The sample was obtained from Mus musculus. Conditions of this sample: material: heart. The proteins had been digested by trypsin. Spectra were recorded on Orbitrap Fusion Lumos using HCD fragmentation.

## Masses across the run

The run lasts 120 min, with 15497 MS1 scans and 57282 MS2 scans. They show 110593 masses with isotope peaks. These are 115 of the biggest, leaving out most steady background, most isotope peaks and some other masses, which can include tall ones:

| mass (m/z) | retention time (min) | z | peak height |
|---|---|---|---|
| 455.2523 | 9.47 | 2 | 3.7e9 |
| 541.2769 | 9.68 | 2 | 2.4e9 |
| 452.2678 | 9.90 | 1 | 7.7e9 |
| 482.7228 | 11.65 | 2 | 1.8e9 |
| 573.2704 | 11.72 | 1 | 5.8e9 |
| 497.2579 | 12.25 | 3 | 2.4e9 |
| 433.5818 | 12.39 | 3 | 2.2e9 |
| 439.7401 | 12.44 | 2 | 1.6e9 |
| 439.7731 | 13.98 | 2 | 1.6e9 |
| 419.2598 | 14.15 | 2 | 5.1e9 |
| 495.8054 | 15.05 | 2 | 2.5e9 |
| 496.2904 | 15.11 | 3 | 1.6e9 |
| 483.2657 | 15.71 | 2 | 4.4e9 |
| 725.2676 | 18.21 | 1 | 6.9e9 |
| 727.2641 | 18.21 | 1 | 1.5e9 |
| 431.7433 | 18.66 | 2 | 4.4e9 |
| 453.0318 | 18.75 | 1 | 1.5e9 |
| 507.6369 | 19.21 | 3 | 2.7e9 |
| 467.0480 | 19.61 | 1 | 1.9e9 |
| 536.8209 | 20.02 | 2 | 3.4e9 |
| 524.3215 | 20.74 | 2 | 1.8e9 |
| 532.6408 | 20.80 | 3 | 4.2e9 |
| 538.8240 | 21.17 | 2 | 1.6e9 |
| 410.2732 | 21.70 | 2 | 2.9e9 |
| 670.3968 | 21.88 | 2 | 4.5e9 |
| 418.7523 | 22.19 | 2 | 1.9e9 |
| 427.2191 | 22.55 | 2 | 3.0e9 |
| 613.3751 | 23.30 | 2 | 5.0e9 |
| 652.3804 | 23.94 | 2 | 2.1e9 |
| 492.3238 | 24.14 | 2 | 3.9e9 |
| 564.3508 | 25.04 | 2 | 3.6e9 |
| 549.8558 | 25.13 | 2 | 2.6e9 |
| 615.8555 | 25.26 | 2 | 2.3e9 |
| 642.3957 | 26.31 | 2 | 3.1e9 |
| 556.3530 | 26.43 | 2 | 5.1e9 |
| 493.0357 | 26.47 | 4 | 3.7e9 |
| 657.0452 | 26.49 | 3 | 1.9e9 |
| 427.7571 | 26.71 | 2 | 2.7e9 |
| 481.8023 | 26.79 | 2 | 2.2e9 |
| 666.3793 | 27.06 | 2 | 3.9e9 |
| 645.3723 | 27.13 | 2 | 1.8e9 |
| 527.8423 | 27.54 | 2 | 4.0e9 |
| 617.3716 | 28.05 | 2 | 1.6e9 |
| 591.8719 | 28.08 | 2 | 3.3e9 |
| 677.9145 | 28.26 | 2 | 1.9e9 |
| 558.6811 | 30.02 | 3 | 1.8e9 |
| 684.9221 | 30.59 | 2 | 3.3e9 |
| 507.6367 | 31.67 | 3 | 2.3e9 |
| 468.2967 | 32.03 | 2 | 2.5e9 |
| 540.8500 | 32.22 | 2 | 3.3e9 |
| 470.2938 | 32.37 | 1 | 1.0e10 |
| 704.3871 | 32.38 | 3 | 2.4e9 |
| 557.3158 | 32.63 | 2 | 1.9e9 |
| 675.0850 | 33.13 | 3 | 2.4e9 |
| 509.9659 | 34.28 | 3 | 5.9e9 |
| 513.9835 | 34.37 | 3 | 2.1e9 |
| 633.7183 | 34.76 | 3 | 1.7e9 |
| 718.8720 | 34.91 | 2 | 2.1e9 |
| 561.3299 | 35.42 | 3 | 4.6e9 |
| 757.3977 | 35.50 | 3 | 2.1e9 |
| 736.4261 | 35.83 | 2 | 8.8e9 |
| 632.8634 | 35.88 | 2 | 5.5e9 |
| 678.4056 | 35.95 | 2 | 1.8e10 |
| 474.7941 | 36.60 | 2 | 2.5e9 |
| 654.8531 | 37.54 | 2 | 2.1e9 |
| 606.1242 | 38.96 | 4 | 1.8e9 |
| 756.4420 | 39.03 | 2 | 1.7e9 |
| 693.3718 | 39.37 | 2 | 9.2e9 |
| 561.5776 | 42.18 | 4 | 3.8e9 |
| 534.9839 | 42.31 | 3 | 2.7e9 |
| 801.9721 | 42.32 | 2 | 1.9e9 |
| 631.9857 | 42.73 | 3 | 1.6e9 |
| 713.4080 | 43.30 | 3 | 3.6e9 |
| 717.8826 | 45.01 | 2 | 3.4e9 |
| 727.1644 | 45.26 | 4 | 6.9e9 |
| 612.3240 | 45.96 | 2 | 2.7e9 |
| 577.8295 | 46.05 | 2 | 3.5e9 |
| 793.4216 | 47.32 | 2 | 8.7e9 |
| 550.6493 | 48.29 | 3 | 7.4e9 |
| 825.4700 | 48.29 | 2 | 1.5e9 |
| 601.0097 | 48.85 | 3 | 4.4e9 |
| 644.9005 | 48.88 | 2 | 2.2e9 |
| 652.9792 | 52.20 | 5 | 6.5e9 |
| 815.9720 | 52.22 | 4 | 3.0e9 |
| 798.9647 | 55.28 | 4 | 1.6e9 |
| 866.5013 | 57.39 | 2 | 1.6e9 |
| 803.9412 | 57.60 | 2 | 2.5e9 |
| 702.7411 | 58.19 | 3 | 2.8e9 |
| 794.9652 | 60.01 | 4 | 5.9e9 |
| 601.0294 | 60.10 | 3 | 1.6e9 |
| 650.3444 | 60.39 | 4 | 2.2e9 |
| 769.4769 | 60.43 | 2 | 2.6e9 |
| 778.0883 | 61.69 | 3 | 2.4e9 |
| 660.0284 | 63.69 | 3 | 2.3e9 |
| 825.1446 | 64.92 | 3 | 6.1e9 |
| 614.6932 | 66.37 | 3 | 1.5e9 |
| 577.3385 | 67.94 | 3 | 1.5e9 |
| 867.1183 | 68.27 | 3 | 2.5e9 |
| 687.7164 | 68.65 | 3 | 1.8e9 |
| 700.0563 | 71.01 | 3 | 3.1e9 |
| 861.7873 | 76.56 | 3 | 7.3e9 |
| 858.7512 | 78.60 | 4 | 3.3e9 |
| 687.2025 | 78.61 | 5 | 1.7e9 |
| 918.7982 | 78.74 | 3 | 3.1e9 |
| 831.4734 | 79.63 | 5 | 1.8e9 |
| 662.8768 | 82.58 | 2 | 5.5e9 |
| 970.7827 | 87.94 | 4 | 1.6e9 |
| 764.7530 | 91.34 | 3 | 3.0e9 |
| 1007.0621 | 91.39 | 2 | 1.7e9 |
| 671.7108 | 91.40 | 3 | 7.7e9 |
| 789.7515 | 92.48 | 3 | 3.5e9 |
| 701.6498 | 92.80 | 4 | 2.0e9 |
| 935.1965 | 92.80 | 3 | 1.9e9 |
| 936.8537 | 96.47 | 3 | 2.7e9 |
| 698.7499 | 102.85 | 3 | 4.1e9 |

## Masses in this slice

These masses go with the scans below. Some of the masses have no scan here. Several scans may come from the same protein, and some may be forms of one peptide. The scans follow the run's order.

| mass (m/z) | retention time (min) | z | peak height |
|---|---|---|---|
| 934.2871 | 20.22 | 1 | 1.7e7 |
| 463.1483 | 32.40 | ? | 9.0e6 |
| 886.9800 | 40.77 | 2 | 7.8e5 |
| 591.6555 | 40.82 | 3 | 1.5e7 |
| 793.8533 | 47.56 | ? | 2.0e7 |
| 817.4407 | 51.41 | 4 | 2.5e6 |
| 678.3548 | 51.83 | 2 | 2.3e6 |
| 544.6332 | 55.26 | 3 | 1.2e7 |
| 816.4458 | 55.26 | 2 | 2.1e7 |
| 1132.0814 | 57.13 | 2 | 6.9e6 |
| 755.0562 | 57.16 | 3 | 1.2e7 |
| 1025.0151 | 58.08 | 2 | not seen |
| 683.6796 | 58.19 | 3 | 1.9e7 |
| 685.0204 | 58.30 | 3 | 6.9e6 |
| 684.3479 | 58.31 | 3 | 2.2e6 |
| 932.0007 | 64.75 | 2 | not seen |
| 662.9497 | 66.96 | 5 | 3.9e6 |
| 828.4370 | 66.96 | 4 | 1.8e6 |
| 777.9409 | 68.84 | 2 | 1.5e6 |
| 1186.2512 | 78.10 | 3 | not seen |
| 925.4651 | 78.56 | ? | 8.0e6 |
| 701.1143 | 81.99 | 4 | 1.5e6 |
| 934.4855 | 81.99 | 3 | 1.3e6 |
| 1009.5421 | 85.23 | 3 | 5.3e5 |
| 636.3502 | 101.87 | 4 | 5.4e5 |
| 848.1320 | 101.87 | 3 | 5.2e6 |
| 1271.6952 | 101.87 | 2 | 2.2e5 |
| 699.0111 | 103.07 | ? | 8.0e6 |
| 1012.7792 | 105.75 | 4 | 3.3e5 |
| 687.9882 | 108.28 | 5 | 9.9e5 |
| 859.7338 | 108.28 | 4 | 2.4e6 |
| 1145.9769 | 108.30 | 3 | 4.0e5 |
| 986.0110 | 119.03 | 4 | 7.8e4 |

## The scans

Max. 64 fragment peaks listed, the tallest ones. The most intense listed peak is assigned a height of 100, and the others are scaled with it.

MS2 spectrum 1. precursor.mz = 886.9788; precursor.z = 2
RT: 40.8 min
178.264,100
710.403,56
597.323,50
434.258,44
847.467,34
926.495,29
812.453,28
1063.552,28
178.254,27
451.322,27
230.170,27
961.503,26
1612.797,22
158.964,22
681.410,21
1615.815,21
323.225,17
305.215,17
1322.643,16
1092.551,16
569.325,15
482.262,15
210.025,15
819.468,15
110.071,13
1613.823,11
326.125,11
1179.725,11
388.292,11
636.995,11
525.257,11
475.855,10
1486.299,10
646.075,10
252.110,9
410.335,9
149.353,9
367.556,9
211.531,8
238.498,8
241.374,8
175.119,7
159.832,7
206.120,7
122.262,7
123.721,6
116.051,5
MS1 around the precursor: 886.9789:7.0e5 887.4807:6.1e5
Top candidate: [TMTpro]-EYLHNMTEK[TMTpro], 99%
Source protein: Succinate dehydrogenase assembly factor 2, mitochondrial (Sdhaf2, Q8C6I2)
Peak assignments:
ion	m/z
imm H	110.071
internal HN	252.110
intact tag	305.215
b1	434.258
y1	451.322
a2	569.325
b2	597.323
y3	681.410
b3	710.403
y4	812.453
a4	819.468
b4	847.467
y5	926.495
b5	961.503
y6	1063.552
b6	1092.551
b8	1322.643

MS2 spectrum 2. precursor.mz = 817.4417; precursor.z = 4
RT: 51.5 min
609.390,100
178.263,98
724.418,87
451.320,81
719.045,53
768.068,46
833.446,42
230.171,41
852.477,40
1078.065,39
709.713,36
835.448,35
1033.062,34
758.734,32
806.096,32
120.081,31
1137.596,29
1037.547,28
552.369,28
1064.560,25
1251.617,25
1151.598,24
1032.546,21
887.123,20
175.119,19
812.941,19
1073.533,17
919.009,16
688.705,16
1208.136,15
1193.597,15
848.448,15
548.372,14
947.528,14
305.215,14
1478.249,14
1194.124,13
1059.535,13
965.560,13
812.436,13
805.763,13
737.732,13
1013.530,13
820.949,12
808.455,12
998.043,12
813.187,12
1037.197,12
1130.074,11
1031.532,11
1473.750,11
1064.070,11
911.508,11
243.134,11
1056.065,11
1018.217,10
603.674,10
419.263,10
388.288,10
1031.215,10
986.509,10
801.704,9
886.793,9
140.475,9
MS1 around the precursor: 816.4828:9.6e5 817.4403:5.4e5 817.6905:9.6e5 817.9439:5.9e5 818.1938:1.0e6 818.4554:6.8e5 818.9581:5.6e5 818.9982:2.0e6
Top candidate: [TMTpro]-TEMK[TMTpro]QEREPVGTC[Carbamidomethyl]FLQDGTK[TMTpro], 99%
Source protein: Integrin alpha-V (Itgav, P43406)
Peak assignments:
ion	m/z
imm F	120.081
intact tag	305.215
y1	451.320
y2	552.369
y3	609.390
b13(3+)	719.045
y4	724.418
b14(3+)	768.068
b15(3+)	805.763
b15(3+) iso1	806.096
b8-NH3(2+)	812.436
parent-H2O(4+)	812.941
parent-NH3(4+)	813.187
b8(2+)	820.949
y5-NH3	835.448
b16(3+)	848.448
y5	852.477
b17(3+)	886.793
b17(3+) iso1	887.123
b10(2+)	919.009
b11(2+)	947.528
y6	965.560
b12(2+)	998.043
b13(2+)	1078.065
b14(2+)	1151.598
b15(2+)	1208.136

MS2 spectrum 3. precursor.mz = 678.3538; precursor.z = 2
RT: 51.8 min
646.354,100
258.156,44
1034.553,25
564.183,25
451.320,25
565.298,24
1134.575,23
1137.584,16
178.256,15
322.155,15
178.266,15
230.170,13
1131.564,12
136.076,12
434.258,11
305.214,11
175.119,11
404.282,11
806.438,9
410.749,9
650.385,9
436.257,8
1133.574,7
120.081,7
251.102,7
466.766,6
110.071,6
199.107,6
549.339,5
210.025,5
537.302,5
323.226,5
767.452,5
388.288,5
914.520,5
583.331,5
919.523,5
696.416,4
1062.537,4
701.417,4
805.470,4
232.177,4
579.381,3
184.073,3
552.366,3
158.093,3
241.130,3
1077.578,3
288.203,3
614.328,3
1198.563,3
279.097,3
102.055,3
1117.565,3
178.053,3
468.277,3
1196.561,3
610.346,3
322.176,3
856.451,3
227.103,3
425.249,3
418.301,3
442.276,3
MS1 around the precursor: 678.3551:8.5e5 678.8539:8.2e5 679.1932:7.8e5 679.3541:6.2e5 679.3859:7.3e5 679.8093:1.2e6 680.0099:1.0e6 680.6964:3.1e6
Top candidate: [TMTpro]-MLEQLDM[Oxidation]R, 90%
Source protein: Spliceosome RNA helicase Ddx39b (Ddx39b, Q9Z1N5) (or a close relative)
Peak assignments:
ion	m/z
imm E	102.055
y1-NH3	158.093
y1	175.119
y2-CH4SO	258.156
intact tag	305.214
y2	322.155
b1	436.257
b2	549.339
y5-CH4SO	614.328
parent-CH4SO(2+)	646.354
a3	650.385
b4	806.438
y7-CH4SO	856.451
b5	919.523
b6	1034.553

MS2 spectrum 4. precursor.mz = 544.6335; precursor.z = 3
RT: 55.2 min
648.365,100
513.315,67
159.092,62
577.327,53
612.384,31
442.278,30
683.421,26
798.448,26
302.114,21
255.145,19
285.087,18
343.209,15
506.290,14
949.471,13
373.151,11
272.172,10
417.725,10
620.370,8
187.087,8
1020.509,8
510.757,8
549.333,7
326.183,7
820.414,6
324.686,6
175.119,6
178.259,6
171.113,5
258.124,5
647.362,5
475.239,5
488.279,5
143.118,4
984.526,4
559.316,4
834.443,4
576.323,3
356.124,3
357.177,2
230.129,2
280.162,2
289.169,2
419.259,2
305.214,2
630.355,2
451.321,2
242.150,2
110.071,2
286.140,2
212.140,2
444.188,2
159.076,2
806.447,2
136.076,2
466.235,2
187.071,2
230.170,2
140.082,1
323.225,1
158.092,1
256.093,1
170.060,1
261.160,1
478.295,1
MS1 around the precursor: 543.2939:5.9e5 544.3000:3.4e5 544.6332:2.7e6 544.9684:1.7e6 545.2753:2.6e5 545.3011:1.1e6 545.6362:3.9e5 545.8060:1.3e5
Top candidate: [TMTpro]-GGSAAWDAVAVAPR, 99%
Source protein: PGC-1 and ERR-induced regulator in muscle protein 1 (Perm1, Q149B8)
Peak assignments:
ion	m/z
internal AV-CO	143.118
y1-NH3	158.092
internal SA	159.076
imm W	159.092
internal AV	171.113
y1	175.119
internal DA	187.071
internal AW-CO	230.129
internal AVA	242.150
y2-NH3	255.145
internal AW	258.124
y2	272.172
internal DAV	286.140
internal WD	302.114
intact tag	305.214
y3-NH3	326.183
y3	343.209
internal DAVA	357.177
internal AWD	373.151
b2	419.259
y4	442.278
internal AAWD	444.188
a3	478.295
b3-H2O	488.279
b3	506.290
y5	513.315
a4	549.333
b4-H2O	559.316
b4	577.327
y6	612.384
a5	620.370
b5-H2O	630.355
b5	648.365
y7	683.421
y8	798.448
a6	806.447
b6	834.443
b7	949.471
y9	984.526
b8	1020.509

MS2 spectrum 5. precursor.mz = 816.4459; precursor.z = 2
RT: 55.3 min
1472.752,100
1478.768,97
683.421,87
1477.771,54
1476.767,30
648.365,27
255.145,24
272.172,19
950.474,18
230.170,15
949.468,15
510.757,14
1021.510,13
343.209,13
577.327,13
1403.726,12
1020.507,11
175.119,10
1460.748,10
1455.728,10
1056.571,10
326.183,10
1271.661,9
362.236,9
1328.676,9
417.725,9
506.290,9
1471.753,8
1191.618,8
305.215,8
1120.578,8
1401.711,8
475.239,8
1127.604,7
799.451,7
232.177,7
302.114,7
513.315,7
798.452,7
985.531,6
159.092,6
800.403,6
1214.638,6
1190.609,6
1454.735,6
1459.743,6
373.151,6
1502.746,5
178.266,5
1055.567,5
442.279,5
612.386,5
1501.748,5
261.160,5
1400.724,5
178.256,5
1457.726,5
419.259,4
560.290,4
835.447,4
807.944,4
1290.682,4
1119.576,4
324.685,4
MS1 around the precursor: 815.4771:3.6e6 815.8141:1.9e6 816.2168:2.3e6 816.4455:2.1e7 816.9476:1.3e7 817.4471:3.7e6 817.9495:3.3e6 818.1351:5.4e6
Same neutral mass as scan 4, at another charge and at about the same time. Recurring here: that scan's y1, y2, y3, y4, y5, y6, y7 and y8.
Top candidate: [TMTpro]-GGSAAWDAVAVAPR, 99%
Source protein: PGC-1 and ERR-induced regulator in muscle protein 1 (Perm1, Q149B8)
Peak assignments:
ion	m/z
imm W	159.092
y1	175.119
y2-NH3	255.145
y2	272.172
intact tag	305.215
y3-NH3	326.183
y3	343.209
b1	362.236
internal AWD	373.151
b2	419.259
y4	442.279
b3	506.290
y5	513.315
b4	577.327
y6	612.386
b5	648.365
y7	683.421
y8	798.452
b7	949.468
b7 iso1	950.474
b8	1020.507
b8 iso1	1021.510
y10	1055.567
b9	1119.576
b10	1190.609
b10 iso1	1191.618
b11-H2O	1271.661

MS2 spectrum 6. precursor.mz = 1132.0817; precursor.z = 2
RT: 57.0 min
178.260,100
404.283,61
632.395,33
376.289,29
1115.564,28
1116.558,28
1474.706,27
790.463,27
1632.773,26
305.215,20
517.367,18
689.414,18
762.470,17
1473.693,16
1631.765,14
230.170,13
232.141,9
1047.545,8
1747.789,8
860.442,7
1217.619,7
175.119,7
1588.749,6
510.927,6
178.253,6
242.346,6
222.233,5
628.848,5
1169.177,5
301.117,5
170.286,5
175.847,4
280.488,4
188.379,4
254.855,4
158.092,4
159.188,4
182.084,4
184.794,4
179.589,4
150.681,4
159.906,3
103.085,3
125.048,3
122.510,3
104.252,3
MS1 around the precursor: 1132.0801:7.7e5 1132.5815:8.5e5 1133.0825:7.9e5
Top candidate: [TMTpro]-VLDGTPC[Carbamidomethyl]TPGTQGLC[Carbamidomethyl]VAGR, 99%
Source protein: ADAMTS-like 5 (Adamtsl5, D3Z689)
Peak assignments:
ion	m/z
y1-NH3	158.092
y1	175.119
y2	232.141
intact tag	305.215
a1	376.289
b1	404.283
b2	517.367
b3	632.395
b4	689.414
a5	762.470
b5	790.463
y8	860.442
b7	1047.545
y11	1115.564
y11 iso1	1116.558
y14	1473.693
y14 iso1	1474.706
y16	1631.765
y16 iso1	1632.773

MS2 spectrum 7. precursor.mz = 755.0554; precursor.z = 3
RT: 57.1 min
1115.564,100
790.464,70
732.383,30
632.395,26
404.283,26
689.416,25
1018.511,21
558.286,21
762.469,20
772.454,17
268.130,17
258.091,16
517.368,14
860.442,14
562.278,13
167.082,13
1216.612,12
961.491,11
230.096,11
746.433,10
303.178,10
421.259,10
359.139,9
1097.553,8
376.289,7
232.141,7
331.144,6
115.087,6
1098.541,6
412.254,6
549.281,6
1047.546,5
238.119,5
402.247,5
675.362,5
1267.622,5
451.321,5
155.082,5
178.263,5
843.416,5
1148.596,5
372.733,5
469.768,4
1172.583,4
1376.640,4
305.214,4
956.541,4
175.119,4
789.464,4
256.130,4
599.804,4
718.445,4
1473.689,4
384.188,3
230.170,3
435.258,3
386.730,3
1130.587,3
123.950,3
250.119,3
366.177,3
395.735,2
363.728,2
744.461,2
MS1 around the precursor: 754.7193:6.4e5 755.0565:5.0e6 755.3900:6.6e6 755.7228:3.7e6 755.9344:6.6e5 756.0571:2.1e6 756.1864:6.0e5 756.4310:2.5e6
Same neutral mass as scan 6, at another charge and at about the same time. Shared peaks include that scan's b4, b5, b7, y1, y2, y8, y11 and y14.
Top candidate: [TMTpro]-VLDGTPC[Carbamidomethyl]TPGTQGLC[Carbamidomethyl]VAGR, 99%
Source protein: ADAMTS-like 5 (Adamtsl5, D3Z689)
Peak assignments:
ion	m/z
internal PG	155.082
y1	175.119
internal PC[Carbamidomethyl]-CO	230.096
y2	232.141
internal GTP-H2O	238.119
internal GTP	256.130
internal PC[Carbamidomethyl]	258.091
y3	303.178
intact tag	305.214
internal GLC[Carbamidomethyl]	331.144
internal TPC[Carbamidomethyl]	359.139
a1	376.289
internal PGTQ	384.188
y4	402.247
b1	404.283
b2	517.368
y11-H2O(2+)	549.281
y11(2+)	558.286
y5	562.278
y12-H2O(2+)	599.804
b3	632.395
y6	675.362
b4	689.416
y7	732.383
a5	762.469
b5-H2O	772.454
b5	790.464
y8-NH3	843.416
y8	860.442
y9	961.491
y10	1018.511
b7	1047.546
y11-H2O	1097.553
y11-NH3	1098.541
y11	1115.564
b8-H2O	1130.587
b8	1148.596
y12	1216.612
y13	1376.640
y14	1473.689

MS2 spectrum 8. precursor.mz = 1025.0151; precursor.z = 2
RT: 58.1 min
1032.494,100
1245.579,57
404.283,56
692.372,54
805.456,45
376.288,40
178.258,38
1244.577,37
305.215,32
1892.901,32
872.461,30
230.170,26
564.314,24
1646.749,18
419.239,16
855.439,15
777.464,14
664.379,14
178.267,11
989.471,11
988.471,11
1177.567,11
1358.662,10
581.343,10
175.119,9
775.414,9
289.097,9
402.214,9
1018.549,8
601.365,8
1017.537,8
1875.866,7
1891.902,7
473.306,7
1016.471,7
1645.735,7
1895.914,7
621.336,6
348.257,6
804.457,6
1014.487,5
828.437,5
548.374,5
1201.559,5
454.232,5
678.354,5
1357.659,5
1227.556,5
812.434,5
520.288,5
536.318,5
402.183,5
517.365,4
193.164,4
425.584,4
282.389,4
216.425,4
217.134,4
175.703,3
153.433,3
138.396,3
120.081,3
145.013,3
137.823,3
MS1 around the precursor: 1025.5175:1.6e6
Top candidate: [TMTpro]-VC[Carbamidomethyl]QLPDC[Carbamidomethyl]PPGTTPFR, 99%
Source protein: ADAMTS-like 5 (Adamtsl5, D3Z689)
Peak assignments:
ion	m/z
imm F	120.081
y1	175.119
internal C[Carbamidomethyl]Q	289.097
intact tag	305.215
a1	376.288
internal C[Carbamidomethyl]QL	402.183
y3-NH3	402.214
b1	404.283
y3	419.239
internal QLPD	454.232
y4	520.288
a2	536.318
b2	564.314
y5	621.336
a3	664.379
y6	678.354
b3	692.372
y7	775.414
a4	777.464
b4	805.456
y8-NH3	855.439
y8	872.461
y9-H2O	1014.487
b6	1017.537
b6 iso1	1018.549
y9	1032.494
b7	1177.567
y11-NH3	1227.556
y11	1244.577
y12	1357.659
y14	1645.735

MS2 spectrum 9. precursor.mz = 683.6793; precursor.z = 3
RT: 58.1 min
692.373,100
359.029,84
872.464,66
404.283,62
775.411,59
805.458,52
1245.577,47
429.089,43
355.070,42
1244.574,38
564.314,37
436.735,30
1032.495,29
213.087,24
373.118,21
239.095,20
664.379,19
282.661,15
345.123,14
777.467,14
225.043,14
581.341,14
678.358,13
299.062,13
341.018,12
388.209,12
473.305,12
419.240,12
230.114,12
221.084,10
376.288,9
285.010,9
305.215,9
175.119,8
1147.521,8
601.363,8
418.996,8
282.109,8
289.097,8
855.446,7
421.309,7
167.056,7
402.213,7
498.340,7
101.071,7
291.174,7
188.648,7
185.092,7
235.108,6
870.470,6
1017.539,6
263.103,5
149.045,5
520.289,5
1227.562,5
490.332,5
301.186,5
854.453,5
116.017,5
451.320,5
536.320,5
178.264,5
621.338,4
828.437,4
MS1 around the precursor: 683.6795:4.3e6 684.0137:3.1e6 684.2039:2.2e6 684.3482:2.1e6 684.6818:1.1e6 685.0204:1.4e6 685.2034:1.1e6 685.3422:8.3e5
Same neutral mass as scan 8, at another charge and at about the same time. The peaks in common include scan 8's y3, y4, y5, y6, y7, y8, y9 and y11.
Top candidate: [TMTpro]-VC[Carbamidomethyl]QLPDC[Carbamidomethyl]PPGTTPFR, 99%
Source protein: ADAMTS-like 5 (Adamtsl5, D3Z689)
Peak assignments:
ion	m/z
imm Q	101.071
y1	175.119
internal PD-CO	185.092
internal PD	213.087
internal C[Carbamidomethyl]Q	289.097
intact tag	305.215
internal PDC[Carbamidomethyl]	373.118
a1	376.288
y7(2+)	388.209
y3-NH3	402.213
b1	404.283
y3	419.240
y8(2+)	436.735
y4	520.289
a2	536.320
b2	564.314
y5	621.338
a3	664.379
y6	678.358
b3	692.373
y7	775.411
a4	777.467
b4	805.458
y8-H2O	854.453
y8	872.464
b6	1017.539
y9	1032.495
y10	1147.521
y11	1244.574
y11 iso1	1245.577

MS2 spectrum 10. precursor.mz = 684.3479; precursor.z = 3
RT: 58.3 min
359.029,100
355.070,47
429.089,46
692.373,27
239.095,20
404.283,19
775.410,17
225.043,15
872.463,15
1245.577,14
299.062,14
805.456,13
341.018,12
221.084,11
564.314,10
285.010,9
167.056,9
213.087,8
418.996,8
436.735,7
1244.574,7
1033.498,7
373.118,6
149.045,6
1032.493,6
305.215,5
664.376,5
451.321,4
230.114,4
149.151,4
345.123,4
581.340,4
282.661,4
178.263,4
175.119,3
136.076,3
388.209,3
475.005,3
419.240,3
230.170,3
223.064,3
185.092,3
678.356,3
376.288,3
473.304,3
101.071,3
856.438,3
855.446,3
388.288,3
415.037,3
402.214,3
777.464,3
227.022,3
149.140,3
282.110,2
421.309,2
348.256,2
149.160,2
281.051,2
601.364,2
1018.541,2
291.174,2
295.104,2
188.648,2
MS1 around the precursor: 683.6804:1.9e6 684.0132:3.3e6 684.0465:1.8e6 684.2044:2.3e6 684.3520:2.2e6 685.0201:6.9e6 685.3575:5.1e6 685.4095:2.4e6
Top candidate: [TMTpro]-VC[Carbamidomethyl]QLPDC[Carbamidomethyl]PPGTTPFR via the M+2 peak, 99%
Source protein: ADAMTS-like 5 (Adamtsl5, D3Z689)
Peak assignments:
ion	m/z
imm Q	101.071
y1	175.119
intact tag	305.215
internal PDC[Carbamidomethyl]	373.118
a1	376.288
y7(2+)	388.209
y3-NH3	402.214
b1	404.283
y3	419.240
y8(2+)	436.735
b2	564.314
a3	664.376
y6	678.356
b3	692.373
y7	775.410
a4	777.464
b4	805.456
y8	872.463
y9	1032.493
y9 iso1	1033.498
y11	1244.574
y11 iso1	1245.577

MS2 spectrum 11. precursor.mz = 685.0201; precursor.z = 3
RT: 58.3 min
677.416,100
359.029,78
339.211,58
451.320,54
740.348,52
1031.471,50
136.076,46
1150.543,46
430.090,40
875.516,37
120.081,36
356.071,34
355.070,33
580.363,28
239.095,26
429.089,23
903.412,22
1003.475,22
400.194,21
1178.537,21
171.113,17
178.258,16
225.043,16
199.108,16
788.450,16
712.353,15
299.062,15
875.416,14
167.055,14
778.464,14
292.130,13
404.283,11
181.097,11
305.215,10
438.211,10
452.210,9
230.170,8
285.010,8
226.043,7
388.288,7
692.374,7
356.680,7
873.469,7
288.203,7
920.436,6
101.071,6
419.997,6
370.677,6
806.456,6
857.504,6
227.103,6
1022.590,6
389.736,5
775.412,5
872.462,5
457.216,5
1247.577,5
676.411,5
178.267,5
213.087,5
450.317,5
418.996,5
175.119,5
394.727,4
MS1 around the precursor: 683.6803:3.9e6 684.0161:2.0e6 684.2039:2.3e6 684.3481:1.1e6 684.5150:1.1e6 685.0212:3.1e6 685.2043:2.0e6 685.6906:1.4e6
Top candidate: ARGDGPWYQFPTPEK[TMTpro], 99%
Source protein: NADH dehydrogenase [ubiquinone] 1 beta subcomplex subunit 5, mitochondrial (Ndufb5, Q9CQH3)
Peak assignments:
ion	m/z
imm Q	101.071
imm F	120.081
imm Y	136.076
internal PT-CO	171.113
internal PT-H2O	181.097
internal PT	199.108
internal PE	227.103
internal YQ	292.130
intact tag	305.215
y3(2+)	339.211
b7(2+)	370.677
y4(2+)	389.736
b4	400.194
y1	451.320
b8(2+)	452.210
b5	457.216
y2	580.363
y3	677.416
a7	712.353
b7	740.348
y4	778.464
y5-H2O	857.504
a8	875.416
y5	875.516
b8	903.412
a9	1003.475
y6	1022.590
b9	1031.471
a10	1150.543
b10	1178.537

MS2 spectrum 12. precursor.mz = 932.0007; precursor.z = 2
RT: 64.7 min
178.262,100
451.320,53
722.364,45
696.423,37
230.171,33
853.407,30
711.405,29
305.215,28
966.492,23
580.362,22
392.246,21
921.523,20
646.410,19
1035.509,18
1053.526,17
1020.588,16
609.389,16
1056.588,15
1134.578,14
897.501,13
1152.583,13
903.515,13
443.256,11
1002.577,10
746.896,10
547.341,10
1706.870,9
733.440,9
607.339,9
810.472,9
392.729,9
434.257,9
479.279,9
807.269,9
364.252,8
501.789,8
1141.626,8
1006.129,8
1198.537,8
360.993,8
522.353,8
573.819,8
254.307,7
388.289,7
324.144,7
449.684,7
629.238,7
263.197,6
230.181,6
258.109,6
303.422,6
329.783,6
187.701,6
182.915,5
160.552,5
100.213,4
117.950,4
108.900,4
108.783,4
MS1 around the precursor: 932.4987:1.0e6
Top candidate: [TMTpro]-SSQDMLSVMEK[TMTpro], 99%
Source protein: Plasma protease C1 inhibitor (Serping1, P97290)
Peak assignments:
ion	m/z
intact tag	305.215
a1	364.252
b1	392.246
y1	451.320
b2	479.279
y2	580.362
b3	607.339
y3	711.405
b4	722.364
y4	810.472
b5	853.407
y5	897.501
b6	966.492
b7-H2O	1035.509
b7	1053.526
b8-H2O	1134.578
y7	1141.626
b8	1152.583

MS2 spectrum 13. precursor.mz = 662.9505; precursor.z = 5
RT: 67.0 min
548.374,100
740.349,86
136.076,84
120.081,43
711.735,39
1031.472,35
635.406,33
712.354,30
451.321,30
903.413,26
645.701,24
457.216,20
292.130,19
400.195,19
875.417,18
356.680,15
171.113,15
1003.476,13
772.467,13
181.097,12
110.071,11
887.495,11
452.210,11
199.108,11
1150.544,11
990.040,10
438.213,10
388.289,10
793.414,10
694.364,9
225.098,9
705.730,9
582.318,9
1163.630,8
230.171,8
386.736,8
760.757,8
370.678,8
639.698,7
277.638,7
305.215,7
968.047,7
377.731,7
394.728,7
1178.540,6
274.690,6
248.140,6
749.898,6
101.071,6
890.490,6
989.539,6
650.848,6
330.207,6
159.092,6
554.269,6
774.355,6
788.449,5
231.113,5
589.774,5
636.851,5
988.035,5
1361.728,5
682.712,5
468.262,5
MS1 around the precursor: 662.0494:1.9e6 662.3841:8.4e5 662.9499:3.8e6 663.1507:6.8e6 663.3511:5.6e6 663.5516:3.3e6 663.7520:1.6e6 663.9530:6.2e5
Compared with scan 11, this peptide measures about 1257.68 Da heavier. Recurring here: scan 11's b5, b7, b7(2+), b8, b8(2+), b9, b10 and y1. Shifted by that mass, divided by the ion's charge: that scan's y3(2+) to 968.047 (y11(2+) here).
Top candidate: ARGDGPWYQFPTPEK[TMTpro]EFIDHSPK[TMTpro], 99%
Source protein: NADH dehydrogenase [ubiquinone] 1 beta subcomplex subunit 5, mitochondrial (Ndufb5, Q9CQH3)
Peak assignments:
ion	m/z
imm Q	101.071
imm H	110.071
imm F	120.081
imm Y	136.076
imm W	159.092
internal PT-CO	171.113
internal PT-H2O	181.097
internal PT	199.108
internal HS	225.098
y2(2+)	274.690
b6(2+)	277.638
internal YQ	292.130
intact tag	305.215
b7(2+)	370.678
y4-H2O(2+)	377.731
y4(2+)	386.736
b4	400.195
y1	451.321
b8(2+)	452.210
b5	457.216
y2	548.374
b6	554.269
b10(2+)	589.774
y3	635.406
y11(3+)	645.701
y13(3+)	711.735
a7	712.354
b7	740.349
y14(3+)	760.757
y4	772.467
internal PEK[TMTpro]E	788.449
a8	875.417
y5	887.495
b8	903.413
y11(2+)	968.047
a9	1003.476
b9	1031.472
a10	1150.544
b10	1178.540

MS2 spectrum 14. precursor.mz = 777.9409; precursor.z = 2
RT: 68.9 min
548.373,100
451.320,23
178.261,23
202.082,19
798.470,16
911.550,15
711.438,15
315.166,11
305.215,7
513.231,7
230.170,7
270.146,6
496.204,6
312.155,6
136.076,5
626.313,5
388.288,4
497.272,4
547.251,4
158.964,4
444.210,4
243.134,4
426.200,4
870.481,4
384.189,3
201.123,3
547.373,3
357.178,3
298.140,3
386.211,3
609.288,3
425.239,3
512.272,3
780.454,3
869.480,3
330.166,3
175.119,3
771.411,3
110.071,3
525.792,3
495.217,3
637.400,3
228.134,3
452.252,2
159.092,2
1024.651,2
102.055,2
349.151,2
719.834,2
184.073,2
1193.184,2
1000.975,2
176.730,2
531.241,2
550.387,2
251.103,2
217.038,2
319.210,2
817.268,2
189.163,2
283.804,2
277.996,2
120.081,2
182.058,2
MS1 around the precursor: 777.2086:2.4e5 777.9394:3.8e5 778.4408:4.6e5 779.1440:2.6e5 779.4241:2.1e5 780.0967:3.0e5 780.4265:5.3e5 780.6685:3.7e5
Top candidate: SNLESILSYPK[TMTpro], 99%
Source protein: Plasma protease C1 inhibitor (Serping1, P97290)
Peak assignments:
ion	m/z
imm E	102.055
imm Y	136.076
b2-H2O	184.073
internal SI	201.123
b2	202.082
internal NL	228.134
internal LE	243.134
internal SY	251.103
b3-NH3	298.140
intact tag	305.215
internal LES-H2O	312.155
b3	315.166
internal LES	330.166
internal NLE	357.178
b4-H2O	426.200
b4	444.210
y1	451.320
b5-H2O	513.231
b5	531.241
y2	548.373
b6-H2O	626.313
y3	711.438
y4-H2O	780.454
y4	798.470
y5	911.550

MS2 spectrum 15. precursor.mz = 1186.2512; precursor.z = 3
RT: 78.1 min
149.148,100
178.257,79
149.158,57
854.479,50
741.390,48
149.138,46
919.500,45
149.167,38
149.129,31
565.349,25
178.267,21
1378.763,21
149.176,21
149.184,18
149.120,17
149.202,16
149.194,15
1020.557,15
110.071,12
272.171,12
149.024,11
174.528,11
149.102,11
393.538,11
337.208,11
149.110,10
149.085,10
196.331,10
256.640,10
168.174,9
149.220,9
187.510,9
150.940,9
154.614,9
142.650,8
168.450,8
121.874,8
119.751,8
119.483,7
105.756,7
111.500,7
Top candidate: [TMTpro]-FSMAIPSHEDSGSGEPTGSPFLTPEQPPVPR via the M+1 peak, 60%
Source protein: PGC-1 and ERR-induced regulator in muscle protein 1 (Perm1, Q149B8), if the peptide is right
Peak assignments:
ion	m/z
imm H	110.071
y2	272.171
y5	565.349
b4	741.390
b5	854.479
y8	919.500
y9	1020.557

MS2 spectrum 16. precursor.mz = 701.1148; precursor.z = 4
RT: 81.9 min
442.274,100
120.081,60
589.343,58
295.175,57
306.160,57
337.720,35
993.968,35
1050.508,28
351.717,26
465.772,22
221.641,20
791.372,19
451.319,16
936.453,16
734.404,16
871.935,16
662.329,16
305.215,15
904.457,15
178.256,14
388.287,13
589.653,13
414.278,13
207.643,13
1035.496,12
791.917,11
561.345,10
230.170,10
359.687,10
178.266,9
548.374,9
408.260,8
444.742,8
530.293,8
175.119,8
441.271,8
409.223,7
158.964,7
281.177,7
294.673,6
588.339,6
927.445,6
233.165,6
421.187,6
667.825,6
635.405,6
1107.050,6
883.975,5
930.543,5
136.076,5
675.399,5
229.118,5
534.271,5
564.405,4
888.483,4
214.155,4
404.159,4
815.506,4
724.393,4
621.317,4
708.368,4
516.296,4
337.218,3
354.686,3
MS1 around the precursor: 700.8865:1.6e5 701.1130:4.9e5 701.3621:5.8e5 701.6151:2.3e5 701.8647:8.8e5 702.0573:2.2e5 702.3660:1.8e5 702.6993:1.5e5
Top candidate: [TMTpro]-HFILDEC[Carbamidomethyl]DK[TMTpro]MLEQLDMR, 99%
Source protein: Spliceosome RNA helicase Ddx39b (Ddx39b, Q9Z1N5)
Peak assignments:
ion	m/z
imm F	120.081
y1	175.119
b1(2+)	221.641
internal LD	229.118
b2(2+)	295.175
intact tag	305.215
y2	306.160
b3(2+)	351.717
y3-NH3	404.159
b4(2+)	408.260
a1	414.278
y3	421.187
b1	442.274
b5(2+)	465.772
b6(2+)	530.293
y4	534.271
a2	561.345
b2	589.343
b9(3+)	589.653
y5	662.329
b8(2+)	667.825
internal C[Carbamidomethyl]DK[TMTpro]	708.368
y9(2+)	734.404
y6	791.372
y10(2+)	791.917
b4	815.506
y11(2+)	871.935
b9(2+)	883.975
y7	904.457
y12-H2O(2+)	927.445
b5	930.543
y12(2+)	936.453
y13(2+)	993.968
y8	1035.496
y14(2+)	1050.508
y15(2+)	1107.050

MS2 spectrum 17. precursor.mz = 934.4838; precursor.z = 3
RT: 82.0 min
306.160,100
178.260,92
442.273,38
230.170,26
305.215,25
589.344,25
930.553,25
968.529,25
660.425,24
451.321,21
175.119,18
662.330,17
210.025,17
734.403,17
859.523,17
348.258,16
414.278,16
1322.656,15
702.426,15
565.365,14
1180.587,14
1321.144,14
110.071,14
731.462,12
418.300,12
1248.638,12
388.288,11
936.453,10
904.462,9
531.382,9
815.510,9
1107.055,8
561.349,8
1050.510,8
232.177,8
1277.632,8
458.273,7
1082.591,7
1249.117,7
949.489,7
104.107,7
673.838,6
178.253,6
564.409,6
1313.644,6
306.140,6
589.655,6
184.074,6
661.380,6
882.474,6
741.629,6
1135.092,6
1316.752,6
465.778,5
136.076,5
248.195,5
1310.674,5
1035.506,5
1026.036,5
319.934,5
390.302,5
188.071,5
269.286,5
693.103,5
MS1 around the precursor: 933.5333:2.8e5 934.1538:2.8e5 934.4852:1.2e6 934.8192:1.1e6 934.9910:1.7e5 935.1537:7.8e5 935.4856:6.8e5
The same neutral mass as scan 16, at another charge and at about the same time. The peaks in common include scan 16's y2, y5, y7, y8, y9(2+), y12(2+), y14(2+) and y15(2+).
Top candidate: [TMTpro]-HFILDEC[Carbamidomethyl]DK[TMTpro]MLEQLDMR, 99%
Source protein: Spliceosome RNA helicase Ddx39b (Ddx39b, Q9Z1N5)
Peak assignments:
ion	m/z
imm H	110.071
y1	175.119
intact tag	305.215
y2	306.160
a1	414.278
b1	442.273
a2	561.349
b2	589.344
y5	662.330
b3	702.426
y9(2+)	734.403
b4	815.510
y7	904.462
y12(2+)	936.453
b10(2+)	949.489
y8	1035.506
y14(2+)	1050.510
y15(2+)	1107.055
y16(2+)	1180.587
b15(2+)	1248.638

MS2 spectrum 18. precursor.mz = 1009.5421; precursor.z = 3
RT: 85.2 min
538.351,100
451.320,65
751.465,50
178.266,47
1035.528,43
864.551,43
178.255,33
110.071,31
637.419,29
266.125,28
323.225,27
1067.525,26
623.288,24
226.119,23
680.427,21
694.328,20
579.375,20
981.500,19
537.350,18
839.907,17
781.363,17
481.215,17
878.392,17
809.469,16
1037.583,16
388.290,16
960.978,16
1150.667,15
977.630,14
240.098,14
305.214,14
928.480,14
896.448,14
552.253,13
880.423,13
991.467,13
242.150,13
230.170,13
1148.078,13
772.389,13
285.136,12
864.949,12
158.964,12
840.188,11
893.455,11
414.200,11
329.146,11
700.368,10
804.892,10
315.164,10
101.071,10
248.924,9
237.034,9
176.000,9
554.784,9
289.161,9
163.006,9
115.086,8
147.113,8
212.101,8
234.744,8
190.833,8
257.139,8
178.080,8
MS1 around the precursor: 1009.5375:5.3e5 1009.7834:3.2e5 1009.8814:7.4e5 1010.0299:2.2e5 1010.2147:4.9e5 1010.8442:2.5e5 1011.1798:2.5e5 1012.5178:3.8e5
Top candidate: AGHQSAAASNLSGLSLQEAQQILNVSK[TMTpro], 90%
Source protein: Mitochondrial import inner membrane translocase subunit TIM16 (Pam16, Q9CQV1)
Peak assignments:
ion	m/z
a2	101.071
imm H	110.071
internal LQ	242.150
b3	266.125
intact tag	305.214
internal SNL	315.164
internal QEA	329.146
y1	451.320
b5	481.215
y2	538.351
b6	552.253
b7	623.288
y3	637.419
b8	694.328
y4	751.465
b9	781.363
y5	864.551
y6	977.630
b11-NH3	991.467

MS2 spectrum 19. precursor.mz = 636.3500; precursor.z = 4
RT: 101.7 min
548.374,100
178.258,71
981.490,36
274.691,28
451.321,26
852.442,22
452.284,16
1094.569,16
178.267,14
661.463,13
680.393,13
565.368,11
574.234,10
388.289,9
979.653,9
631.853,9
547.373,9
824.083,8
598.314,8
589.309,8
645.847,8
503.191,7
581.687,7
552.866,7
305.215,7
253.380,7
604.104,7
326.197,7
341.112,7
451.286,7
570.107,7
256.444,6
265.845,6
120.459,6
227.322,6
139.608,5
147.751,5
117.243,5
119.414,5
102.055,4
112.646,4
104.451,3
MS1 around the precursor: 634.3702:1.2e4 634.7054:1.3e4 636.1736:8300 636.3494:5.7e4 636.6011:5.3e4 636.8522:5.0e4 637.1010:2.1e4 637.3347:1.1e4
Top candidate: [TMTpro]-FLDGDELTLADC[Carbamidomethyl]NLLPK[TMTpro], 99%
Source protein: Chloride intracellular channel protein 5 (Clic5, Q8BXK9) (or a close relative)
Peak assignments:
ion	m/z
imm E	102.055
y2(2+)	274.691
intact tag	305.215
y1	451.321
b1	452.284
internal DC[Carbamidomethyl]NL	503.191
y2	548.374
b2	565.368
parent-H2O(4+)	631.853
y3	661.463
b3	680.393
b5	852.442
b6	981.490
b7	1094.569

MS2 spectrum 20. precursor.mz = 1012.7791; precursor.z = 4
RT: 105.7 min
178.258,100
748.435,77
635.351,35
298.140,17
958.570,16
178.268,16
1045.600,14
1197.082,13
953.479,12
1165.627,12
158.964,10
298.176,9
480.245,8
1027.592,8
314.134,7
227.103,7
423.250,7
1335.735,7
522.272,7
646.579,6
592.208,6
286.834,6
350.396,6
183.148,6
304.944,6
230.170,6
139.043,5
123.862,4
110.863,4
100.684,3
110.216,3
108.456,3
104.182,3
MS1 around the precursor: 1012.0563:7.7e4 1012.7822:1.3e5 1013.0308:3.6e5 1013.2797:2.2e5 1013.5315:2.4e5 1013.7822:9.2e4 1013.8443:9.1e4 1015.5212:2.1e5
Top candidate: [TMTpro]-C[Carbamidomethyl]GLLPISPEALSLGDVAYHDYHGILVDEEEK[TMTpro], 90%
Source protein: Alpha-adducin (Add1, Q9QYC0)
Peak assignments:
ion	m/z
internal PE	227.103
internal PEA	298.140
internal PIS	298.176
internal SPE	314.134
b2	522.272
b3	635.351
b4	748.435
y5	953.479
b6	958.570
b7-H2O	1027.592
b7	1045.600
y7	1165.627
y18(2+)	1197.082
y9	1335.735

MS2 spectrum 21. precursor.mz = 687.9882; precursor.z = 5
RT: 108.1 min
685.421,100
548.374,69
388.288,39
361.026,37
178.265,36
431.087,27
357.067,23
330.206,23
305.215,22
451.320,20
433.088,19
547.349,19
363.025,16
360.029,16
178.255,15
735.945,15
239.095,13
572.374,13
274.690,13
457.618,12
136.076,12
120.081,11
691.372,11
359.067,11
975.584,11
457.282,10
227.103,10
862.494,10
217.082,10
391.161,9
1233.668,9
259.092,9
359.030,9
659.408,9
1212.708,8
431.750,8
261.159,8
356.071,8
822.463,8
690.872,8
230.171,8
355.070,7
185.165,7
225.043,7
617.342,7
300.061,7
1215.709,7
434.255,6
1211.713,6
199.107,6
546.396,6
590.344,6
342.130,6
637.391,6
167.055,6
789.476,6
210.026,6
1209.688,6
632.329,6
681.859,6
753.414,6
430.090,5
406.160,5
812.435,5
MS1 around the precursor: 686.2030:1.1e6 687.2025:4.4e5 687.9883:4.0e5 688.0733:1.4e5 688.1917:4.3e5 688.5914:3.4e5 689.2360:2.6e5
Top candidate: TDVNK[TMTpro]IEEFLEETLTPEK[TMTpro]YPK[TMTpro], 99%
Source protein: Chloride intracellular channel protein 5 (Clic5, Q8BXK9)
Peak assignments:
ion	m/z
imm F	120.081
imm Y	136.076
b2	217.082
y2(2+)	274.690
intact tag	305.215
internal EEF	406.160
b5(2+)	431.750
y1	451.320
y6(3+)	457.282
y6(3+) iso1	457.618
y2	548.374
y4(2+)	572.374
b8(2+)	617.342
internal PEK[TMTpro]	659.408
b9-H2O(2+)	681.859
y6(2+)	685.421
b9(2+)	690.872
b9(2+) iso1	691.372
y7(2+)	735.945
internal NK[TMTpro]IE	789.476
internal PEK[TMTpro]Y	822.463
b5	862.494
b6	975.584
b8	1233.668

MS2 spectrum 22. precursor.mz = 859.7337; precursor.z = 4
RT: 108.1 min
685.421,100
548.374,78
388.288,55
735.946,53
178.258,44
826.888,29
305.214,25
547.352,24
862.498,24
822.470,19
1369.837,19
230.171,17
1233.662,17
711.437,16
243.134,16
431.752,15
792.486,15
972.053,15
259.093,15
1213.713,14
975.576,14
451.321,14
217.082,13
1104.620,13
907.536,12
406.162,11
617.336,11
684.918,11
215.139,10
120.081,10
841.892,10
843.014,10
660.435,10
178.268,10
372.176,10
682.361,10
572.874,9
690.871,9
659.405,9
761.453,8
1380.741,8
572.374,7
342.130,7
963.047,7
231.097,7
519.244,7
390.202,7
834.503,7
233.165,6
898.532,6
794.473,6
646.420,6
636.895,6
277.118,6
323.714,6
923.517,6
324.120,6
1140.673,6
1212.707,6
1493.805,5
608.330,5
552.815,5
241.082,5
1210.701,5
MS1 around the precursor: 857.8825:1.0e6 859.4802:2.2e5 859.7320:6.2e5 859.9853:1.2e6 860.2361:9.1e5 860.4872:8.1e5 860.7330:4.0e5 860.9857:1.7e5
The same neutral mass as scan 21, in a different charge state and at about the same time. Shared peaks include that scan's b8, b8(2+), b9(2+), y1, y2, y4(2+), y6(2+) and y7(2+).
Top candidate: TDVNK[TMTpro]IEEFLEETLTPEK[TMTpro]YPK[TMTpro], 99%
Source protein: Chloride intracellular channel protein 5 (Clic5, Q8BXK9)
Peak assignments:
ion	m/z
imm F	120.081
internal TL	215.139
b2	217.082
internal ET	231.097
internal EE-H2O	241.082
internal IE	243.134
internal EE	259.093
internal EF	277.118
intact tag	305.214
internal IEE	372.176
internal EFL	390.202
internal EEF	406.162
b5(2+)	431.752
y1	451.321
internal IEEF	519.244
internal NK[TMTpro]	547.352
y2	548.374
b7(2+)	552.815
y4(2+)	572.374
y4(2+) iso1	572.874
b8-H2O(2+)	608.330
b8(2+)	617.336
y5(2+)	636.895
internal VNK[TMTpro]	646.420
internal PEK[TMTpro]	659.405
internal NK[TMTpro]I	660.435
b9-NH3(2+)	682.361
y6(2+)	685.421
b9(2+)	690.871
y3	711.437
y7(2+)	735.946
internal DVNK[TMTpro]	761.453
y8(2+)	792.486
internal PEK[TMTpro]Y	822.470
y9-NH3(2+)	834.503
y9(2+)	843.014
b5	862.498
y10-H2O(2+)	898.532
y10(2+)	907.536
y11-H2O(2+)	963.047
y11(2+)	972.053
b6	975.576
b7	1104.620
b8	1233.662
y6	1369.837
b9	1380.741
b10	1493.805

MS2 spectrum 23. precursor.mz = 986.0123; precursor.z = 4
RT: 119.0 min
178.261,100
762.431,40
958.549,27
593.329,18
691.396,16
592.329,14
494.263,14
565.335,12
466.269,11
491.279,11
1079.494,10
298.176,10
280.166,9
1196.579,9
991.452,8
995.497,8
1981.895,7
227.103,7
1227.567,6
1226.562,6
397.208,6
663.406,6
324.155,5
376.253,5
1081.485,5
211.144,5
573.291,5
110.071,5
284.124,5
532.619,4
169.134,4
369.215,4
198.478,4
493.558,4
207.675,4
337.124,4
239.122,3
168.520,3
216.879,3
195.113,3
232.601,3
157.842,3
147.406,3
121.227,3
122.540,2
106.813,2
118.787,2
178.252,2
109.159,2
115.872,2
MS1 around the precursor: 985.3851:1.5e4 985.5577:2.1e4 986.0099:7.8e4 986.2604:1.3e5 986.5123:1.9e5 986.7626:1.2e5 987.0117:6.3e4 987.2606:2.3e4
Top candidate: [TMTpro]-ADTVAPVPPEGLVPISIPEVYEHFFTEEGFGHR, 90%
Source protein: PGC-1 and ERR-induced regulator in muscle protein 1 (Perm1, Q149B8)
Peak assignments:
ion	m/z
imm H	110.071
internal PIS-H2O	280.166
internal PEG	284.124
internal PIS	298.176
internal PPE	324.155
internal TVAP	369.215
b1	376.253
internal PEGL	397.208
b2	491.279
internal PPEGL	494.263
y5	573.291
b3	592.329
internal PPEGLV	593.329
b4	691.396
b5	762.431
b7	958.549
y9	1079.494
y10	1226.562
y10 iso1	1227.567

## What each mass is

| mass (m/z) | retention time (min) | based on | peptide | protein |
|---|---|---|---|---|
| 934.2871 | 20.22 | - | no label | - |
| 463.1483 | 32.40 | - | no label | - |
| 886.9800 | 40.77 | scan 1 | [TMTpro]-EYLHNMTEK[TMTpro] | Sdhaf2 |
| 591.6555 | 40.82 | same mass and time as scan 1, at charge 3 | [TMTpro]-EYLHNMTEK[TMTpro] | Sdhaf2 |
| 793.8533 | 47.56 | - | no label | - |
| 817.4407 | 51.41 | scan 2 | [TMTpro]-TEMK[TMTpro]QEREPVGTC[Carbamidomethyl]FLQDGTK[TMTpro] | Itgav |
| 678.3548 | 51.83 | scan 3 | [TMTpro]-MLEQLDM[Oxidation]R | Ddx39b (or a close relative) |
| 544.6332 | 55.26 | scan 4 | [TMTpro]-GGSAAWDAVAVAPR | Perm1 |
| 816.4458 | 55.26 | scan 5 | [TMTpro]-GGSAAWDAVAVAPR | Perm1 |
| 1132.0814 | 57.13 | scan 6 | [TMTpro]-VLDGTPC[Carbamidomethyl]TPGTQGLC[Carbamidomethyl]VAGR | Adamtsl5 |
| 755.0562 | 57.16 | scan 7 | [TMTpro]-VLDGTPC[Carbamidomethyl]TPGTQGLC[Carbamidomethyl]VAGR | Adamtsl5 |
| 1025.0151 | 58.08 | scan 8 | [TMTpro]-VC[Carbamidomethyl]QLPDC[Carbamidomethyl]PPGTTPFR | Adamtsl5 |
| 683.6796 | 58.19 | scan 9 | [TMTpro]-VC[Carbamidomethyl]QLPDC[Carbamidomethyl]PPGTTPFR | Adamtsl5 |
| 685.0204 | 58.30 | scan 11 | ARGDGPWYQFPTPEK[TMTpro] | Ndufb5 |
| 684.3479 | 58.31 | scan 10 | [TMTpro]-VC[Carbamidomethyl]QLPDC[Carbamidomethyl]PPGTTPFR via the M+2 peak | Adamtsl5 |
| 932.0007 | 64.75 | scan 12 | [TMTpro]-SSQDMLSVMEK[TMTpro] | Serping1 |
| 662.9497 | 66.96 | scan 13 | ARGDGPWYQFPTPEK[TMTpro]EFIDHSPK[TMTpro] | Ndufb5 |
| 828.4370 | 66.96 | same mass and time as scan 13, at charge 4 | ARGDGPWYQFPTPEK[TMTpro]EFIDHSPK[TMTpro] | Ndufb5 |
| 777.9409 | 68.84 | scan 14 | SNLESILSYPK[TMTpro] | Serping1 |
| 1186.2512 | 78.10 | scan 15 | [TMTpro]-FSMAIPSHEDSGSGEPTGSPFLTPEQPPVPR via the M+1 peak (uncertain) | Perm1, if the peptide is right |
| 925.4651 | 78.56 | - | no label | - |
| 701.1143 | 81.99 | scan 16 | [TMTpro]-HFILDEC[Carbamidomethyl]DK[TMTpro]MLEQLDMR | Ddx39b |
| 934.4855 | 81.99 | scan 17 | [TMTpro]-HFILDEC[Carbamidomethyl]DK[TMTpro]MLEQLDMR | Ddx39b |
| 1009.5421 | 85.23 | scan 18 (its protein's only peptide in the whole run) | AGHQSAAASNLSGLSLQEAQQILNVSK[TMTpro] | Pam16 (rests on one peptide) |
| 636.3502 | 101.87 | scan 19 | [TMTpro]-FLDGDELTLADC[Carbamidomethyl]NLLPK[TMTpro] | Clic5 (or a close relative) |
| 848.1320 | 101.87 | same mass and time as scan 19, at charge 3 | [TMTpro]-FLDGDELTLADC[Carbamidomethyl]NLLPK[TMTpro] | Clic5 (or a close relative) |
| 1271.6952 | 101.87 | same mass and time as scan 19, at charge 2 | [TMTpro]-FLDGDELTLADC[Carbamidomethyl]NLLPK[TMTpro] | Clic5 (or a close relative) |
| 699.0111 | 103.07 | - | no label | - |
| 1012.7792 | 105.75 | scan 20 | [TMTpro]-C[Carbamidomethyl]GLLPISPEALSLGDVAYHDYHGILVDEEEK[TMTpro] | Add1 |
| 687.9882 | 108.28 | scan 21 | TDVNK[TMTpro]IEEFLEETLTPEK[TMTpro]YPK[TMTpro] | Clic5 |
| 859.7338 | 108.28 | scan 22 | TDVNK[TMTpro]IEEFLEETLTPEK[TMTpro]YPK[TMTpro] | Clic5 |
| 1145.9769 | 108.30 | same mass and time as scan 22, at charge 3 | TDVNK[TMTpro]IEEFLEETLTPEK[TMTpro]YPK[TMTpro] | Clic5 |
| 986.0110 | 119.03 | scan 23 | [TMTpro]-ADTVAPVPPEGLVPISIPEVYEHFFTEEGFGHR | Perm1 |

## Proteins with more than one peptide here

- Scans 3, 16 and 17: 2 peptides of Spliceosome RNA helicase Ddx39b (Ddx39b, Q9Z1N5). These scans cover residues 192-208 of its 428 residues. 1 of the peptides could also come from a close relative.
- Scans 4, 5 and 23: 2 peptides of PGC-1 and ERR-induced regulator in muscle protein 1 (Perm1, Q149B8). These scans cover residues 549-562 and 657-689 of its 807 residues. Scan 15 may belong here too.
- Scans 6, 7, 8, 9 and 10: 2 peptides of ADAMTS-like 5 (Adamtsl5, D3Z689). These scans cover residues 91-105 and 154-172 of its 485 residues.
- Scans 11 and 13: 2 peptides of NADH dehydrogenase [ubiquinone] 1 beta subcomplex subunit 5, mitochondrial (Ndufb5, Q9CQH3). These scans cover residues 162-184 of its 189 residues.
- Scans 12 and 14: 2 peptides of Plasma protease C1 inhibitor (Serping1, P97290). These scans cover residues 196-206 and 409-419 of its 504 residues.
- Scans 19, 21 and 22: 2 peptides of Chloride intracellular channel protein 5 (Clic5, Q8BXK9). These scans cover residues 83-103 and 175-191 of its 251 residues. 1 of the peptides could also come from a close relative.